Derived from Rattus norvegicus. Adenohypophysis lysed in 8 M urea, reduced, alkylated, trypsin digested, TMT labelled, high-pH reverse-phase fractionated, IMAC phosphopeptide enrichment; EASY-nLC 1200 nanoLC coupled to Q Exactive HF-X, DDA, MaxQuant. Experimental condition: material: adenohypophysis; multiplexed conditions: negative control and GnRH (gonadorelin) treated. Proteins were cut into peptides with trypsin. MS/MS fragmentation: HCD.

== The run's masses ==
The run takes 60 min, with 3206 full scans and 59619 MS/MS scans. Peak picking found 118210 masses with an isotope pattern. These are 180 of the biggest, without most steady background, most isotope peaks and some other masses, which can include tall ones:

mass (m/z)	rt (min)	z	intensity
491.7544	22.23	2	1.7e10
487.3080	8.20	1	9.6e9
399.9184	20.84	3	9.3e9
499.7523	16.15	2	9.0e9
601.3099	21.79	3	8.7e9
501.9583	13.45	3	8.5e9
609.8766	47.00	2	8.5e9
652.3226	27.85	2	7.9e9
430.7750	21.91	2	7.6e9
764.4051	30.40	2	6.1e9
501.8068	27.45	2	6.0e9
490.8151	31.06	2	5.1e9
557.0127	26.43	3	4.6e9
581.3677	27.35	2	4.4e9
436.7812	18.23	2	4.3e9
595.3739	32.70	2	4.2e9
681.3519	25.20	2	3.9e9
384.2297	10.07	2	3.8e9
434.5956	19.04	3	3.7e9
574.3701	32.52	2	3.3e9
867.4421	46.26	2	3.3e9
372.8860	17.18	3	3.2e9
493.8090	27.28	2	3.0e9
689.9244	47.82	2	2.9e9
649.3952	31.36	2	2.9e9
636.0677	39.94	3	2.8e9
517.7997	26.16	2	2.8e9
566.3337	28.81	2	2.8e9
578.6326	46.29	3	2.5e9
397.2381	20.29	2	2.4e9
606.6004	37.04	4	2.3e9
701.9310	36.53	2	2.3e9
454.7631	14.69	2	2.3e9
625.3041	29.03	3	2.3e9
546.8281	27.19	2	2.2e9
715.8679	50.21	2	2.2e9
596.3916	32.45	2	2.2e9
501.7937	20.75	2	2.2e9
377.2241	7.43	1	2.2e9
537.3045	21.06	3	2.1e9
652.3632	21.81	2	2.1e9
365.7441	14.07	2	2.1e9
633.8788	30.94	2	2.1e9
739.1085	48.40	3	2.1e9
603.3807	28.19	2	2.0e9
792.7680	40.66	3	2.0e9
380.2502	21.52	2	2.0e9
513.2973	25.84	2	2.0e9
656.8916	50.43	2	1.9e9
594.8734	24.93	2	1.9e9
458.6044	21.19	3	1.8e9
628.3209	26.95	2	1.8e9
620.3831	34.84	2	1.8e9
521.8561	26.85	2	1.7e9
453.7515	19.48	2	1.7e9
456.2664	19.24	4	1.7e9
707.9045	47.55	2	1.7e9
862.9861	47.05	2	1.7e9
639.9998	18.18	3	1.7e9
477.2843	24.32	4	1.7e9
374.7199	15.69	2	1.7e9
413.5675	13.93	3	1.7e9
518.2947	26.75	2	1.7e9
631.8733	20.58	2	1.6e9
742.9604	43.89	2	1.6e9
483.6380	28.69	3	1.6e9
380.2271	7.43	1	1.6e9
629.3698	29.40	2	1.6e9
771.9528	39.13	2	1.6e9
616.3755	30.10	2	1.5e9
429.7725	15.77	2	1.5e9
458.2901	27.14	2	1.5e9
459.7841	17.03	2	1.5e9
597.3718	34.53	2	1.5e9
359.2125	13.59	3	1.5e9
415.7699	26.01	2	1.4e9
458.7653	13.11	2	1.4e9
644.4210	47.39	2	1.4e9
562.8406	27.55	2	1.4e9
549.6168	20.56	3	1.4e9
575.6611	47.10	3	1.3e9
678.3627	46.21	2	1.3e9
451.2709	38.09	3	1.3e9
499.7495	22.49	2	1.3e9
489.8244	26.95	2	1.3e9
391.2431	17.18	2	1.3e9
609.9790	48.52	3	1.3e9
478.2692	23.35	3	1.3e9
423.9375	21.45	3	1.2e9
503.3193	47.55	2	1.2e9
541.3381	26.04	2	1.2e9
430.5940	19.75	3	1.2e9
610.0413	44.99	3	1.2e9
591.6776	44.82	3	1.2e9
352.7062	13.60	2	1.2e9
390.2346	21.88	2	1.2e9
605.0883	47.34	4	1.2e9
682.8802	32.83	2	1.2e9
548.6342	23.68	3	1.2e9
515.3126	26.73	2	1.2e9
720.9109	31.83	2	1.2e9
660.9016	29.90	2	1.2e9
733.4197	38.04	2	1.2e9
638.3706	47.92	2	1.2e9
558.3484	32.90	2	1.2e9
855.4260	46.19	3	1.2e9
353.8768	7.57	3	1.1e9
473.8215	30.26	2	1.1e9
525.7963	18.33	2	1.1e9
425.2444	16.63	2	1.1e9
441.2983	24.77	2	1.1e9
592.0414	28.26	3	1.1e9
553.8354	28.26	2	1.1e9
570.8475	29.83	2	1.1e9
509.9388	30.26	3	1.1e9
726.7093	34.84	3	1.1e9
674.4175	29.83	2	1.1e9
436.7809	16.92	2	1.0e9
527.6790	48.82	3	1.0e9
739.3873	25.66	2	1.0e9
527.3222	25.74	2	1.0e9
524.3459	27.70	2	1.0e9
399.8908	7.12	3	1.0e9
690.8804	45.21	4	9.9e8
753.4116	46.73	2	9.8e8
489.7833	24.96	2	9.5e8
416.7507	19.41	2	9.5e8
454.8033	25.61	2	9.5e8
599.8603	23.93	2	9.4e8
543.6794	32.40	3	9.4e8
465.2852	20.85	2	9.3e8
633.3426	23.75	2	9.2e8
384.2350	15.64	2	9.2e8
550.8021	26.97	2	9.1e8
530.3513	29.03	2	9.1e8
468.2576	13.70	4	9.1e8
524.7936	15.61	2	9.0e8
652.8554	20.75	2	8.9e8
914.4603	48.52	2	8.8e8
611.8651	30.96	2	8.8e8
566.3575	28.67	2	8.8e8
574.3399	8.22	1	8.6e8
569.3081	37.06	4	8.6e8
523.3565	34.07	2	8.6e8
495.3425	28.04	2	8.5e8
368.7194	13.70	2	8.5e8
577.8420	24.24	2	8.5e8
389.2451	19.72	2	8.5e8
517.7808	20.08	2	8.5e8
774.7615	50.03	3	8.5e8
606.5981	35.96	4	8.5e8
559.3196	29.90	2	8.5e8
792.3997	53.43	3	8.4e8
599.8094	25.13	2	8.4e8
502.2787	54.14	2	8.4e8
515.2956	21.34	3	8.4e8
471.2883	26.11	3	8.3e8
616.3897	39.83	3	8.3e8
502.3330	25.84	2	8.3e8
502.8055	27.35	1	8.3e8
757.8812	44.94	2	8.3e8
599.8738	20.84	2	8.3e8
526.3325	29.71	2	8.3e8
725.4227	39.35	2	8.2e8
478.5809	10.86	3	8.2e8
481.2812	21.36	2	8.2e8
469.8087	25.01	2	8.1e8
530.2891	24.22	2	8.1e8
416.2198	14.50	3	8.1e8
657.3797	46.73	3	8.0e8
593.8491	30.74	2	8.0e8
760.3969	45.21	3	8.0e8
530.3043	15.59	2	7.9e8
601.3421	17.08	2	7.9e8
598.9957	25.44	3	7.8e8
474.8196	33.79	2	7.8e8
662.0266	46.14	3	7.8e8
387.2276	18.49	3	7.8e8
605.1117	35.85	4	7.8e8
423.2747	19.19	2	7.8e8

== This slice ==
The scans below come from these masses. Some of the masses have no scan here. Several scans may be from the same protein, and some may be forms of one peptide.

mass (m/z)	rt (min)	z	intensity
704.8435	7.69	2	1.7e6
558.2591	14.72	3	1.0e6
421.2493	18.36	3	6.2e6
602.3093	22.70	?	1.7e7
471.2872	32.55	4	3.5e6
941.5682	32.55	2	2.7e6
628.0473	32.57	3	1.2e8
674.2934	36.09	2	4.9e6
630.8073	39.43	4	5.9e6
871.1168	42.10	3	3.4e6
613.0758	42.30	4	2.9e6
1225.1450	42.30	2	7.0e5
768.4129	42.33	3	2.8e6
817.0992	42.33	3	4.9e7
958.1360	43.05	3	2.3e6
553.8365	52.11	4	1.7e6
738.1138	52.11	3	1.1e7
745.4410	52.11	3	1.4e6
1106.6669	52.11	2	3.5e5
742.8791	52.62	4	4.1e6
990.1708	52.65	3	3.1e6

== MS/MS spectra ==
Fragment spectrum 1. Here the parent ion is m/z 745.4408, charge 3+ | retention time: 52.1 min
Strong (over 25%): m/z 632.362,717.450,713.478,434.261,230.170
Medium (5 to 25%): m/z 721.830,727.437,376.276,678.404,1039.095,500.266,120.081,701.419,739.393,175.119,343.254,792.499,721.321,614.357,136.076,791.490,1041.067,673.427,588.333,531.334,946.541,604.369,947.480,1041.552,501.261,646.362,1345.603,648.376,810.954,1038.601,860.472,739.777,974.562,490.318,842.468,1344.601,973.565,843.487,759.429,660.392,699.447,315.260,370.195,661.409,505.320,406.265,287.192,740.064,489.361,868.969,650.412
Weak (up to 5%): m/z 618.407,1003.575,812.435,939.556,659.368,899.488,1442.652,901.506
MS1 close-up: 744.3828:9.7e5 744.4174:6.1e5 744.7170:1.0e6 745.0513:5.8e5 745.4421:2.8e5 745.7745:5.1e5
Peaks accounted for: 376.276 (y1); 505.320 (y2); 618.407 (y3); 648.376 (y9^2+); 810.954 (y12^2+); 946.541 (y15^2+); 343.254 (b1); 939.556 (b7); 713.478 (y4-18); 315.260 (a1); 739.777 (precursor-17^3+); 230.170 (whole tag)
Rank 1: [TMT6plex]-IASLPVEVQEVSLLEK[TMT6plex] with a sodium ion in place of a proton (+21.982 Da); the site is not settled
Probability correct: 35%
Other candidates: [TMT6plex]-LHTNRDDLLLIGPGNK[TMT6plex] (confidence 15%)
Protein: Regulation of nuclear pre-mRNA domain-containing protein 1A (RGD1307374_predicted, A6J2K6), if the peptide is right

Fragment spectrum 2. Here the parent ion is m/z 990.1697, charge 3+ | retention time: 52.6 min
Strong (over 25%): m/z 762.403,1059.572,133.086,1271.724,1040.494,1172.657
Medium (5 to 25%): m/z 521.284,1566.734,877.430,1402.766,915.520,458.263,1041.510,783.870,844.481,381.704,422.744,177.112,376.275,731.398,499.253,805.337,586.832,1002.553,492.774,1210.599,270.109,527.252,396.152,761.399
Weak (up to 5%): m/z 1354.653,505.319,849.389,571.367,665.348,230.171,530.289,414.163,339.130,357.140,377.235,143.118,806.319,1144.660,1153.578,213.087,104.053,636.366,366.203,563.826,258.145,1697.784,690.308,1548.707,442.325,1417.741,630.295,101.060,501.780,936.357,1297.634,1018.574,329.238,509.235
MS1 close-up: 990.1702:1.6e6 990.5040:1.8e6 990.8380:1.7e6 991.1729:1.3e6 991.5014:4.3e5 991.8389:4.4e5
Peaks accounted for: 376.275 (y1); 505.319 (y2); 665.348 (y3); 762.403 (y4); 381.704 (y4^2+); 877.430 (y5); 1040.494 (y6); 1153.578 (y7); 1210.599 (y8); 1297.634 (y9); 1354.653 (y10); 1566.734 (y12); 783.870 (y12^2+); 1697.784 (y13); 849.389 (y13^2+); 329.238 (b1); 442.325 (b2); 571.367 (b3); 731.398 (b4); 844.481 (b5); 915.520 (b6); 1002.553 (b7); 1059.572 (b8); 1172.657 (b9); 1271.724 (b10); 1402.766 (b11); 1144.660 (a9); 213.087 (internal-PD); 258.145 (internal-SGI); 270.109 (internal-PDG); 357.140 (internal-PDGS); 414.163 (internal-PDGSG); 104.053 (Imm-M); 230.171 (whole tag)
Rank 1: [TMT6plex]-VLEC[Carbamidomethyl]LASGIVMPDGSGIYDPC[Carbamidomethyl]EK[TMT6plex]
Probability correct: 99%
Protein: Interleukin enhancer-binding factor 3 (Ilf3, Q9JIL3)

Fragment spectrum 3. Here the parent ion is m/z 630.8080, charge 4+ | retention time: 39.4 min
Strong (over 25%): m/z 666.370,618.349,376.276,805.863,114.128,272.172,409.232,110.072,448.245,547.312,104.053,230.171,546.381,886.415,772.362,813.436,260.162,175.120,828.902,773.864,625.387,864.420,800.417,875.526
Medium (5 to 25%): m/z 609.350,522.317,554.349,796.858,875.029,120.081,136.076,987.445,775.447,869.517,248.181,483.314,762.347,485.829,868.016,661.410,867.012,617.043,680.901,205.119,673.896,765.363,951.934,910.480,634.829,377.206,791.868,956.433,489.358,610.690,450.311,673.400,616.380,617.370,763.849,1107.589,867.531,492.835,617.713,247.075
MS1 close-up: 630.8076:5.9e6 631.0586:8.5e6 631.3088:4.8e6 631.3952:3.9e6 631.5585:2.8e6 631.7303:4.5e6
Peaks accounted for: 175.120 (y1); 272.172 (y2); 409.232 (y3); 205.119 (y3^2+); 522.317 (y4); 609.350 (y5); 666.370 (y6); 813.436 (y7); 634.829 (y11^2+); 772.362 (y13^2+); 828.902 (y14^2+); 886.415 (y15^2+); 951.934 (y16^2+); 987.445 (y17^2+); 377.206 (b1); 448.245 (b2); 547.312 (b3); 618.349 (b4); 864.420 (b6); 762.347 (b11^2+); 805.863 (b12^2+); 956.433 (b15^2+); 763.849 (y13-17^2+); 483.314 (b3-64); 554.349 (b4-64); 800.417 (b6-64); 796.858 (b12-18^2+); 247.075 (internal-MD); 104.053 (Imm-M); 110.072 (Imm-H); 120.081 (Imm-F); 230.171 (whole tag)
Rank 1: [TMT6plex]-M[Oxidation]AVAMDLC[Carbamidomethyl]DRDSPFGSIHPR
Probability correct: 99%
Protein: Sialate O-acetylesterase (Siae, P82450)

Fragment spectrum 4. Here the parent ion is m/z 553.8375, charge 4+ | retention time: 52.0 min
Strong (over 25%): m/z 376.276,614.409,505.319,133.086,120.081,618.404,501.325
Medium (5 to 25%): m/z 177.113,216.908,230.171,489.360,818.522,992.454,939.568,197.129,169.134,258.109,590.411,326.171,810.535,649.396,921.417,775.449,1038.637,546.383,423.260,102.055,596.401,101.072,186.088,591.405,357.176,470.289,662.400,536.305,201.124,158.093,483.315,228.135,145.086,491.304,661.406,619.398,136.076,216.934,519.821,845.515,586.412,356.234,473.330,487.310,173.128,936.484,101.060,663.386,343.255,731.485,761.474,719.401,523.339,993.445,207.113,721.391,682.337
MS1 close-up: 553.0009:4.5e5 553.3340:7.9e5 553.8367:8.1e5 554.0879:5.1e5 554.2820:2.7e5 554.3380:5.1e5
Peaks accounted for: 376.276 (y1); 505.319 (y2); 618.404 (y3); 731.485 (y4); 818.522 (y5); 343.255 (b1); 501.325 (b3); 614.409 (b4); 810.535 (b6); 939.568 (b7); 1038.637 (b8); 487.310 (y2-18); 483.315 (b3-18); 596.401 (b4-18); 473.330 (a3); 586.412 (a4); 169.134 (internal-PV-28); 173.128 (internal-SL-28); 197.129 (internal-PV); 201.124 (internal-SL); 228.135 (internal-VQ); 258.109 (internal-QE); 326.171 (internal-PVE); 357.176 (internal-EVQ); 101.072 (Imm-Q); 102.055 (Imm-E); 230.171 (whole tag)
Rank 1: [TMT6plex]-IASLPVEVQEVSLLEK[TMT6plex]
Probability correct: 99%
Protein: Regulation of nuclear pre-mRNA domain-containing protein 1A (RGD1307374_predicted, A6J2K6)

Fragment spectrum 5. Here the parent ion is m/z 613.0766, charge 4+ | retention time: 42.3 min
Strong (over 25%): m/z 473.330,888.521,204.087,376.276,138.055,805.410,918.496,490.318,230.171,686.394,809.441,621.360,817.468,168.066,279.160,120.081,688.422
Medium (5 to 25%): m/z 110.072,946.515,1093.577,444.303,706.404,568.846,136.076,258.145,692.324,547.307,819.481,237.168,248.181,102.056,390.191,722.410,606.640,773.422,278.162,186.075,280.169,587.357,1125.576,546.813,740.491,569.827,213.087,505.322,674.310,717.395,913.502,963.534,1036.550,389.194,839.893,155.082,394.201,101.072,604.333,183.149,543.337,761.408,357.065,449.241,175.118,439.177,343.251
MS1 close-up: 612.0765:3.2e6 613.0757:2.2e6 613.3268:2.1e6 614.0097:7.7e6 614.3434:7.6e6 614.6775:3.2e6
Peaks accounted for: no assignments
Rank 1: none found

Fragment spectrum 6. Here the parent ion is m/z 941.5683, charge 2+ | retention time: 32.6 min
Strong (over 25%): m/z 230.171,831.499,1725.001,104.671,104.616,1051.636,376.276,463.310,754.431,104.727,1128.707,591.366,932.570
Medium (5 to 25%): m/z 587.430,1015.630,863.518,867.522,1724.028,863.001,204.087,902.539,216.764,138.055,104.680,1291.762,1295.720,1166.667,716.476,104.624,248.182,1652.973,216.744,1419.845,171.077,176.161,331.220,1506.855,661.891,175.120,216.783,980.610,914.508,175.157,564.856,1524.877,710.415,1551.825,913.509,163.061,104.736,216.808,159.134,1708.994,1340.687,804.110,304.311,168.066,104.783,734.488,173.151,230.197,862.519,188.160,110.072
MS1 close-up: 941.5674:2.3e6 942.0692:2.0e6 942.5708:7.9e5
Peaks accounted for: 376.276 (y1); 463.310 (y2); 591.366 (y3); 754.431 (y4); 867.522 (y5); 980.610 (y6); 1051.636 (y7); 1166.667 (y8); 1295.720 (y9); 587.430 (b1); 716.476 (b2); 831.499 (b3); 902.539 (b4); 1015.630 (b5); 1128.707 (b6); 564.856 (b6^2+); 1291.762 (b7); 1419.845 (b8); 710.415 (b8^2+); 1506.855 (b9); 932.570 (precursor-18^2+); 230.171 (whole tag)
Rank 1: [TMT6plex]-K[TMT6plex]EDALLYQSK[TMT6plex]
Probability correct: 99%
Protein: Emd protein (Emd, A0A0G2KAZ3)

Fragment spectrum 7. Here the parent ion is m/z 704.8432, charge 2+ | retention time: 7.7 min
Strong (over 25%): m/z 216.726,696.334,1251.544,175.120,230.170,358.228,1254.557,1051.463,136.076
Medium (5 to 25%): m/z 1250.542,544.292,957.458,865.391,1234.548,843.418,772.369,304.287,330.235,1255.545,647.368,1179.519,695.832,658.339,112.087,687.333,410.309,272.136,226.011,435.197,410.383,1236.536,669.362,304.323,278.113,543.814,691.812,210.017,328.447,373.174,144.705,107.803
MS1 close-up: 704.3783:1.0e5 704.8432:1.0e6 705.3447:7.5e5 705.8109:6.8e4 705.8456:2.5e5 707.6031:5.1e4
Peaks accounted for: 175.120 (y1); 865.391 (y7); 1051.463 (y9); 358.228 (b1); 544.292 (b3); 658.339 (b4); 772.369 (b5); 843.418 (b6); 957.458 (b7); 1234.548 (b9); 272.136 (y2-17); 435.197 (y3-17); 330.235 (a1); 695.832 (precursor-18^2+); 696.334 (precursor-17^2+); 278.113 (internal-NY); 112.087 (Imm-R-17); 136.076 (Imm-Y); 230.170 (whole tag)
Rank 1: [TMT6plex]-QGENNANYNR
Probability correct: 99%
Protein: Sialate O-acetylesterase (Siae, P82450)

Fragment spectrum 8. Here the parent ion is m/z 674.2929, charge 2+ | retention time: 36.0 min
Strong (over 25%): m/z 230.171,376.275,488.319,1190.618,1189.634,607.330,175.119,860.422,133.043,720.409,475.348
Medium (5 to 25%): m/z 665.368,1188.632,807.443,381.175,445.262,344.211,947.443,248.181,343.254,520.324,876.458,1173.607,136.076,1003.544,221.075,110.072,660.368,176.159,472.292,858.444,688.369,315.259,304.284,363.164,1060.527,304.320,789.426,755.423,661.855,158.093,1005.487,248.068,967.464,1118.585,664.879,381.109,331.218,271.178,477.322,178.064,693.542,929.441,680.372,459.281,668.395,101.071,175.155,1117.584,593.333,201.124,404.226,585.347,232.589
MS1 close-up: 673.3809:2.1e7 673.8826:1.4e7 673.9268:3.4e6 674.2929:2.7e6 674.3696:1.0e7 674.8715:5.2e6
Peaks accounted for: 221.075 (y2); 381.109 (y3); 331.218 (b1); 607.330 (b3); 720.409 (b4); 807.443 (b5); 967.464 (b6); 789.426 (b5-18); 133.043 (Imm-C(cam)); 230.171 (whole tag)
Rank 1: [TMT6plex]-TFEISC[Carbamidomethyl]C[Carbamidomethyl]SD
Probability correct: 80%
Protein: Sialate O-acetylesterase (Siae, P82450), if the peptide is right

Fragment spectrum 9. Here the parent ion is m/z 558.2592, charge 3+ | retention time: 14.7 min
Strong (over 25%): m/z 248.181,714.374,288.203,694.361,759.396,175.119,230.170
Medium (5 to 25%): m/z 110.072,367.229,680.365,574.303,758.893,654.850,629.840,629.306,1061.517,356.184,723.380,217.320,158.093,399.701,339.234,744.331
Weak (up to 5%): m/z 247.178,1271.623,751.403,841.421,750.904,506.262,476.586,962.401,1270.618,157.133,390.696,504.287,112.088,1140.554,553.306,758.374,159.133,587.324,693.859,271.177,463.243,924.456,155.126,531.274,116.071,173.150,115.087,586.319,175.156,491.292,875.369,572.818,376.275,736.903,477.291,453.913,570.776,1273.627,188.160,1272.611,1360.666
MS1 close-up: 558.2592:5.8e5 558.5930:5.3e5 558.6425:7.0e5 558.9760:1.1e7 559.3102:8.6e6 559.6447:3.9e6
Peaks accounted for: 175.119 (y1); 629.306 (y4); 744.331 (y5); 875.369 (y6); 962.401 (y7); 574.303 (b3); 356.184 (b4^2+); 399.701 (b5^2+); 158.093 (y1-17); 390.696 (b5-18^2+); 110.072 (Imm-H); 112.088 (Imm-R-17); 230.170 (whole tag)
Rank 1: [TMT6plex]-NTEHSMN[Deamidated]YQYR
Probability correct: 98%
Protein: Interleukin enhancer-binding factor 3 (Ilf3, Q9JIL3)

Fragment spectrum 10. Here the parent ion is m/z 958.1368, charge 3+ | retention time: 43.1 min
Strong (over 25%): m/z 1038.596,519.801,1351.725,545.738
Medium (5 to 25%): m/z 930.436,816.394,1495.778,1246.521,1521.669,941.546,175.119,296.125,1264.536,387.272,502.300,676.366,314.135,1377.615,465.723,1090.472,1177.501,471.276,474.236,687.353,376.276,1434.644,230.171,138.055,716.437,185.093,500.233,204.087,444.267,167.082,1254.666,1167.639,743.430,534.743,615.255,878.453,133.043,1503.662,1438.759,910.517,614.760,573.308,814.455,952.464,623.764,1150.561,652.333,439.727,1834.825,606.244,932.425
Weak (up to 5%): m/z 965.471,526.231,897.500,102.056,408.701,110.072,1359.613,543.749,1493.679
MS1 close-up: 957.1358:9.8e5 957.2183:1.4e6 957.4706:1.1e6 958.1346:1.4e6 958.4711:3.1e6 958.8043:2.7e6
Peaks accounted for: 175.119 (y1); 387.272 (y3); 502.300 (y4); 716.437 (y6); 941.546 (y8); 471.276 (y8^2+); 1038.596 (y9); 519.801 (y9^2+); 1167.639 (y10); 1254.666 (y11); 1351.725 (y12); 676.366 (y12^2+); 1438.759 (y13); 1495.778 (y14); 444.267 (b2); 573.308 (b3); 687.353 (b4); 816.394 (b5); 930.436 (b6); 1090.472 (b7); 1177.501 (b8); 1264.536 (b9); 1377.615 (b10); 1434.644 (b11); 1521.669 (b12); 1246.521 (b9-18); 1359.613 (b10-18); 1503.662 (b12-18); 1493.679 (a12); 952.464 (precursor-17^3+); 167.082 (internal-SP-18); 185.093 (internal-SP); 296.125 (internal-PSE-18); 314.135 (internal-PSE); 652.333 (internal-PPQTLD); 102.056 (Imm-E); 133.043 (Imm-C(cam)); 230.171 (whole tag)
Rank 1: [TMT6plex]-VDENENC[Carbamidomethyl]SSLGSPSEPPQTLDLVR
Probability correct: 99%
Protein: Regulation of nuclear pre-mRNA domain-containing protein 1A (RGD1307374_predicted, A6J2K6)

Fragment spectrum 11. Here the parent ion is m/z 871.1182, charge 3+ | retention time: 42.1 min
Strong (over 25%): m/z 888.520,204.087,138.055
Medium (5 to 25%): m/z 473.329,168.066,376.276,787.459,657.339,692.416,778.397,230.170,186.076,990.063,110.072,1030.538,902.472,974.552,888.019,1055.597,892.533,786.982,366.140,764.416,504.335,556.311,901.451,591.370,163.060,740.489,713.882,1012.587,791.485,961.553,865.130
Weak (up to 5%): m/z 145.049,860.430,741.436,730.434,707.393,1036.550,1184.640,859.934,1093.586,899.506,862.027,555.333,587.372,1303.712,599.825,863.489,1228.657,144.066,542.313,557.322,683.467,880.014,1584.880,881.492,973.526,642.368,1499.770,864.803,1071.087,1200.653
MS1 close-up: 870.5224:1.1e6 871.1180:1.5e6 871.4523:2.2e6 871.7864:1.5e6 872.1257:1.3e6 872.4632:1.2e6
Peaks accounted for: 376.276 (y1); 473.329 (y2); 683.467 (y4); 740.489 (y5); 138.055 (HexNAc fragment oxonium); 144.066 (HexNAc fragment oxonium); 168.066 (HexNAc-2H2O oxonium); 186.076 (HexNAc-H2O oxonium); 204.087 (HexNAc oxonium); 366.140 (HexHexNAc oxonium); 786.982 (Y0^2+); 888.520 (Y1^2+); 961.553 (Y1+Fuc^2+); 990.063 (Y2^2+); 1071.087 (Y3^2+); 230.170 (whole tag)
Rank 1: [TMT6plex]-N[Glycan:HexNAc2Hex3Fuc1]LTFQGPLPK[TMT6plex]
Probability correct: 90%
Protein: Sialate O-acetylesterase (Siae, P82450)

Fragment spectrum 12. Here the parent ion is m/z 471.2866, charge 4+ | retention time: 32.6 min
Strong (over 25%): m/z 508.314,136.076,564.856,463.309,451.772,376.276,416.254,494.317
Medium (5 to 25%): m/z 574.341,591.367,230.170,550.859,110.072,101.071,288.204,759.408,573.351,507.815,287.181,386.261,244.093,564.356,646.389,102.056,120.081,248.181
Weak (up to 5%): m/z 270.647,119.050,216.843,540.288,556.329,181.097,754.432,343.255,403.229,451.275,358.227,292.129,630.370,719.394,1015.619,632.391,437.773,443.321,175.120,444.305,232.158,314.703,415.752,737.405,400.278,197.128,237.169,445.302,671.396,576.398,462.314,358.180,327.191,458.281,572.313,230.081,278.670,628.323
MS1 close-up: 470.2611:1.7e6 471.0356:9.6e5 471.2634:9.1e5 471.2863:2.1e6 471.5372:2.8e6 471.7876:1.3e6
Same neutral mass as scan 6, in a different charge state and at about the same time. The peaks in common include that scan's b5, b6^2+, y1, y2, y3 and y4.
Peaks accounted for: 376.276 (y1); 463.309 (y2); 232.158 (y2^2+); 591.367 (y3); 754.432 (y4); 416.254 (b3^2+); 451.772 (b4^2+); 1015.619 (b5); 508.314 (b5^2+); 564.856 (b6^2+); 646.389 (b7^2+); 445.302 (y2-18); 573.351 (y3-18); 574.341 (y3-17); 287.181 (y3-18^2+); 737.405 (y4-17); 292.129 (internal-YQ); 101.071 (Imm-Q); 102.056 (Imm-E); 136.076 (Imm-Y); 230.170 (whole tag)
Rank 1: [TMT6plex]-K[TMT6plex]EDALLYQSK[TMT6plex]
Probability correct: 99%
Protein: Emd protein (Emd, A0A0G2KAZ3)
Further peaks fit a co-eluting peptide: [TMT6plex]-TLEGELHDLR (3+, m/z 471.26): 175.120 (y1); 288.204 (y2); 403.229 (y3); 444.305 (b2); 540.288 (y4); 630.370 (b4); 759.408 (b5)

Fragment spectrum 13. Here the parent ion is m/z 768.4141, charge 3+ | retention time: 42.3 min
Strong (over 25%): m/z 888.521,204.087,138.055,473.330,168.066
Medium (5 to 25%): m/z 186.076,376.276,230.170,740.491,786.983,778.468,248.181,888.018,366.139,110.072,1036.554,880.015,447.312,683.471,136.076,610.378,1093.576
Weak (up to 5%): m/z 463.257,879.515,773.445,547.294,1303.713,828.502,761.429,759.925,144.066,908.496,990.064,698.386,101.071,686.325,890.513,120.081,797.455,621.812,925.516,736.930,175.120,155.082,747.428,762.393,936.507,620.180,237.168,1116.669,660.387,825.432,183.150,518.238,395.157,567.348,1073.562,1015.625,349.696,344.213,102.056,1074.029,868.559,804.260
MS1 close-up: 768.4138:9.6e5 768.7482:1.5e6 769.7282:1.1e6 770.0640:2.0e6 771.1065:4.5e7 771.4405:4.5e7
Peaks accounted for: 376.276 (y1); 473.330 (y2); 237.168 (y2^2+); 683.471 (y4); 740.491 (y5); 868.559 (y6); 1015.625 (y7); 1116.669 (y8); 344.213 (b1); 138.055 (HexNAc fragment oxonium); 144.066 (HexNAc fragment oxonium); 168.066 (HexNAc-2H2O oxonium); 186.076 (HexNAc-H2O oxonium); 204.087 (HexNAc oxonium); 366.139 (HexHexNAc oxonium); 660.387 (Y2^3+); 786.983 (Y0^2+); 888.521 (Y1^2+); 990.064 (Y2^2+); 155.082 (internal-GP); 101.071 (Imm-Q); 120.081 (Imm-F); 230.170 (whole tag)
Rank 1: [TMT6plex]-N[Glycan:HexNAc2Hex2]LTFQGPLPK[TMT6plex]
Probability correct: 90%
Protein: Sialate O-acetylesterase (Siae, P82450)

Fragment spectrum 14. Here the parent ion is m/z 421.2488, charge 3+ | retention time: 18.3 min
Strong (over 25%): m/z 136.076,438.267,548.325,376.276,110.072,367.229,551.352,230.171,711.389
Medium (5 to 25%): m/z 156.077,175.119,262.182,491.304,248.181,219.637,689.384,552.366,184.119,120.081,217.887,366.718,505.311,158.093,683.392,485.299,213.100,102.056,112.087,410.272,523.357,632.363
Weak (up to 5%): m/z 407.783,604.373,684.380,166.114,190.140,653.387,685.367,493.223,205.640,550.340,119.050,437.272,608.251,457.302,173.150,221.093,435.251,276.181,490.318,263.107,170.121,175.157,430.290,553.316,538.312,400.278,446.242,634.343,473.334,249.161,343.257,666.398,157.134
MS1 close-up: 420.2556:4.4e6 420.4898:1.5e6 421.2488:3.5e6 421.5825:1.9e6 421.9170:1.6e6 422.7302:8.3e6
Peaks accounted for: 376.276 (y1); 491.304 (y2); 548.325 (y3); 711.389 (y4); 367.229 (b1); 184.119 (b1^2+); 438.267 (b2); 219.637 (b2^2+); 551.352 (b3); 276.181 (b3^2+); 410.272 (a2); 523.357 (a3); 221.093 (internal-YG); 110.072 (Imm-H); 136.076 (Imm-Y); 230.171 (whole tag)
Rank 1: [TMT6plex]-HALYGDK[TMT6plex]
Probability correct: 99%
Protein: Regulation of nuclear pre-mRNA domain-containing protein 1A (RGD1307374_predicted, A6J2K6)

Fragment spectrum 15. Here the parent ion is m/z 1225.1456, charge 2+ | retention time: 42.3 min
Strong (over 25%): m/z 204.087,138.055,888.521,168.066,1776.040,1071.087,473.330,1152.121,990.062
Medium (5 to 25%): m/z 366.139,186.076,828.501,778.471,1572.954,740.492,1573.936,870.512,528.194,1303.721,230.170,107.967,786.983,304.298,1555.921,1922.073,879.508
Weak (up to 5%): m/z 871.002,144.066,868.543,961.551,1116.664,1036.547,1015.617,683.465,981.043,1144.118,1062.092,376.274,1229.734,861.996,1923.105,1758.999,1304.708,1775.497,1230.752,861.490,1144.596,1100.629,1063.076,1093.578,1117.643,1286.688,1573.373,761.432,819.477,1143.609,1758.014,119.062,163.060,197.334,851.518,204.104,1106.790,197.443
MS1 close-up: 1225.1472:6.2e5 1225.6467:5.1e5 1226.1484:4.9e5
Peaks accounted for: 376.274 (y1); 473.330 (y2); 683.465 (y4); 740.492 (y5); 868.543 (y6); 1015.617 (y7); 1116.664 (y8); 1229.734 (y9); 1100.629 (b8); 851.518 (y6-17); 138.055 (HexNAc fragment oxonium); 144.066 (HexNAc fragment oxonium); 168.066 (HexNAc-2H2O oxonium); 186.076 (HexNAc-H2O oxonium); 204.087 (HexNAc oxonium); 366.139 (HexHexNAc oxonium); 528.194 (Hex2HexNAc oxonium); 786.983 (Y0^2+); 888.521 (Y1^2+); 961.551 (Y1+Fuc^2+); 990.062 (Y2^2+); 1063.076 (Y2+Fuc^2+); 1071.087 (Y3^2+); 1152.121 (Y4^2+); 1572.954 (Y0); 1776.040 (Y1); 1922.073 (Y1+Fuc); 230.170 (whole tag)
Rank 1: [TMT6plex]-N[Glycan:HexNAc2Hex2Fuc1]LTFQGPLPK[TMT6plex]
Probability correct: 90%
Protein: Sialate O-acetylesterase (Siae, P82450)

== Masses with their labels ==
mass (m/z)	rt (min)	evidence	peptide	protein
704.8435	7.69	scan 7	[TMT6plex]-QGENNANYNR	Siae
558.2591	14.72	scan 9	[TMT6plex]-NTEHSMN[Deamidated]YQYR	Ilf3
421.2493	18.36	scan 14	[TMT6plex]-HALYGDK[TMT6plex]	Regulation of nuclear pre-mRNA domain-containing protein 1A (A6J2K6)
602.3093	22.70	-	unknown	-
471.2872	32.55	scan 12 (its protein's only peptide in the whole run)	[TMT6plex]-K[TMT6plex]EDALLYQSK[TMT6plex]	Emd (rests on one peptide)
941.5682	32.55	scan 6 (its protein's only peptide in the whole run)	[TMT6plex]-K[TMT6plex]EDALLYQSK[TMT6plex]	Emd (rests on one peptide)
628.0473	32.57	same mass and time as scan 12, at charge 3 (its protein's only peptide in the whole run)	[TMT6plex]-K[TMT6plex]EDALLYQSK[TMT6plex]	Emd (rests on one peptide)
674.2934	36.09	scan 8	[TMT6plex]-TFEISC[Carbamidomethyl]C[Carbamidomethyl]SD (uncertain)	Siae, if the peptide is right
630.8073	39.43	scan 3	[TMT6plex]-M[Oxidation]AVAMDLC[Carbamidomethyl]DRDSPFGSIHPR	Siae
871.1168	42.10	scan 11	[TMT6plex]-N[Glycan:HexNAc2Hex3Fuc1]LTFQGPLPK[TMT6plex]	Siae
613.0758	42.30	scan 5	unknown	-
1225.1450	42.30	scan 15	[TMT6plex]-N[Glycan:HexNAc2Hex2Fuc1]LTFQGPLPK[TMT6plex]	Siae
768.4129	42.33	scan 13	[TMT6plex]-N[Glycan:HexNAc2Hex2]LTFQGPLPK[TMT6plex]	Siae
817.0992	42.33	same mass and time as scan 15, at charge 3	[TMT6plex]-N[Glycan:HexNAc2Hex2Fuc1]LTFQGPLPK[TMT6plex]	Siae
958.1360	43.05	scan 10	[TMT6plex]-VDENENC[Carbamidomethyl]SSLGSPSEPPQTLDLVR	Regulation of nuclear pre-mRNA domain-containing protein 1A (A6J2K6)
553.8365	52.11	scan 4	[TMT6plex]-IASLPVEVQEVSLLEK[TMT6plex]	Regulation of nuclear pre-mRNA domain-containing protein 1A (A6J2K6)
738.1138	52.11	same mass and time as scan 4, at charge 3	[TMT6plex]-IASLPVEVQEVSLLEK[TMT6plex]	Regulation of nuclear pre-mRNA domain-containing protein 1A (A6J2K6)
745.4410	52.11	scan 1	[TMT6plex]-IASLPVEVQEVSLLEK[TMT6plex] and a sodium ion in place of a proton (+21.982 Da), position not fixed by the fragments (only a guess)	Regulation of nuclear pre-mRNA domain-containing protein 1A (A6J2K6), if the peptide is right
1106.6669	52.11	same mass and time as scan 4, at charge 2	[TMT6plex]-IASLPVEVQEVSLLEK[TMT6plex]	Regulation of nuclear pre-mRNA domain-containing protein 1A (A6J2K6)
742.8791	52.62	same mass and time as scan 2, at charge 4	[TMT6plex]-VLEC[Carbamidomethyl]LASGIVMPDGSGIYDPC[Carbamidomethyl]EK[TMT6plex]	Ilf3
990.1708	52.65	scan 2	[TMT6plex]-VLEC[Carbamidomethyl]LASGIVMPDGSGIYDPC[Carbamidomethyl]EK[TMT6plex]	Ilf3

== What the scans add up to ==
- Scans 2 and 9: 2 peptides of Interleukin enhancer-binding factor 3 (Ilf3, Q9JIL3). These scans cover residues 275-297 and 887-897 of its 897 residues.
- Scans 3, 7, 11, 13 and 15: 3 peptides of Sialate O-acetylesterase (Siae, P82450). These scans cover residues 304-313, 387-406 and 428-437 of its 542 residues. Scan 8 may belong here too.
- Scans 4, 10 and 14: 3 peptides of Regulation of nuclear pre-mRNA domain-containing protein 1A (RGD1307374_predicted, A6J2K6). These scans cover residues 232-238, 250-273 and 292-307 of its 417 residues. Scan 1 may belong here too.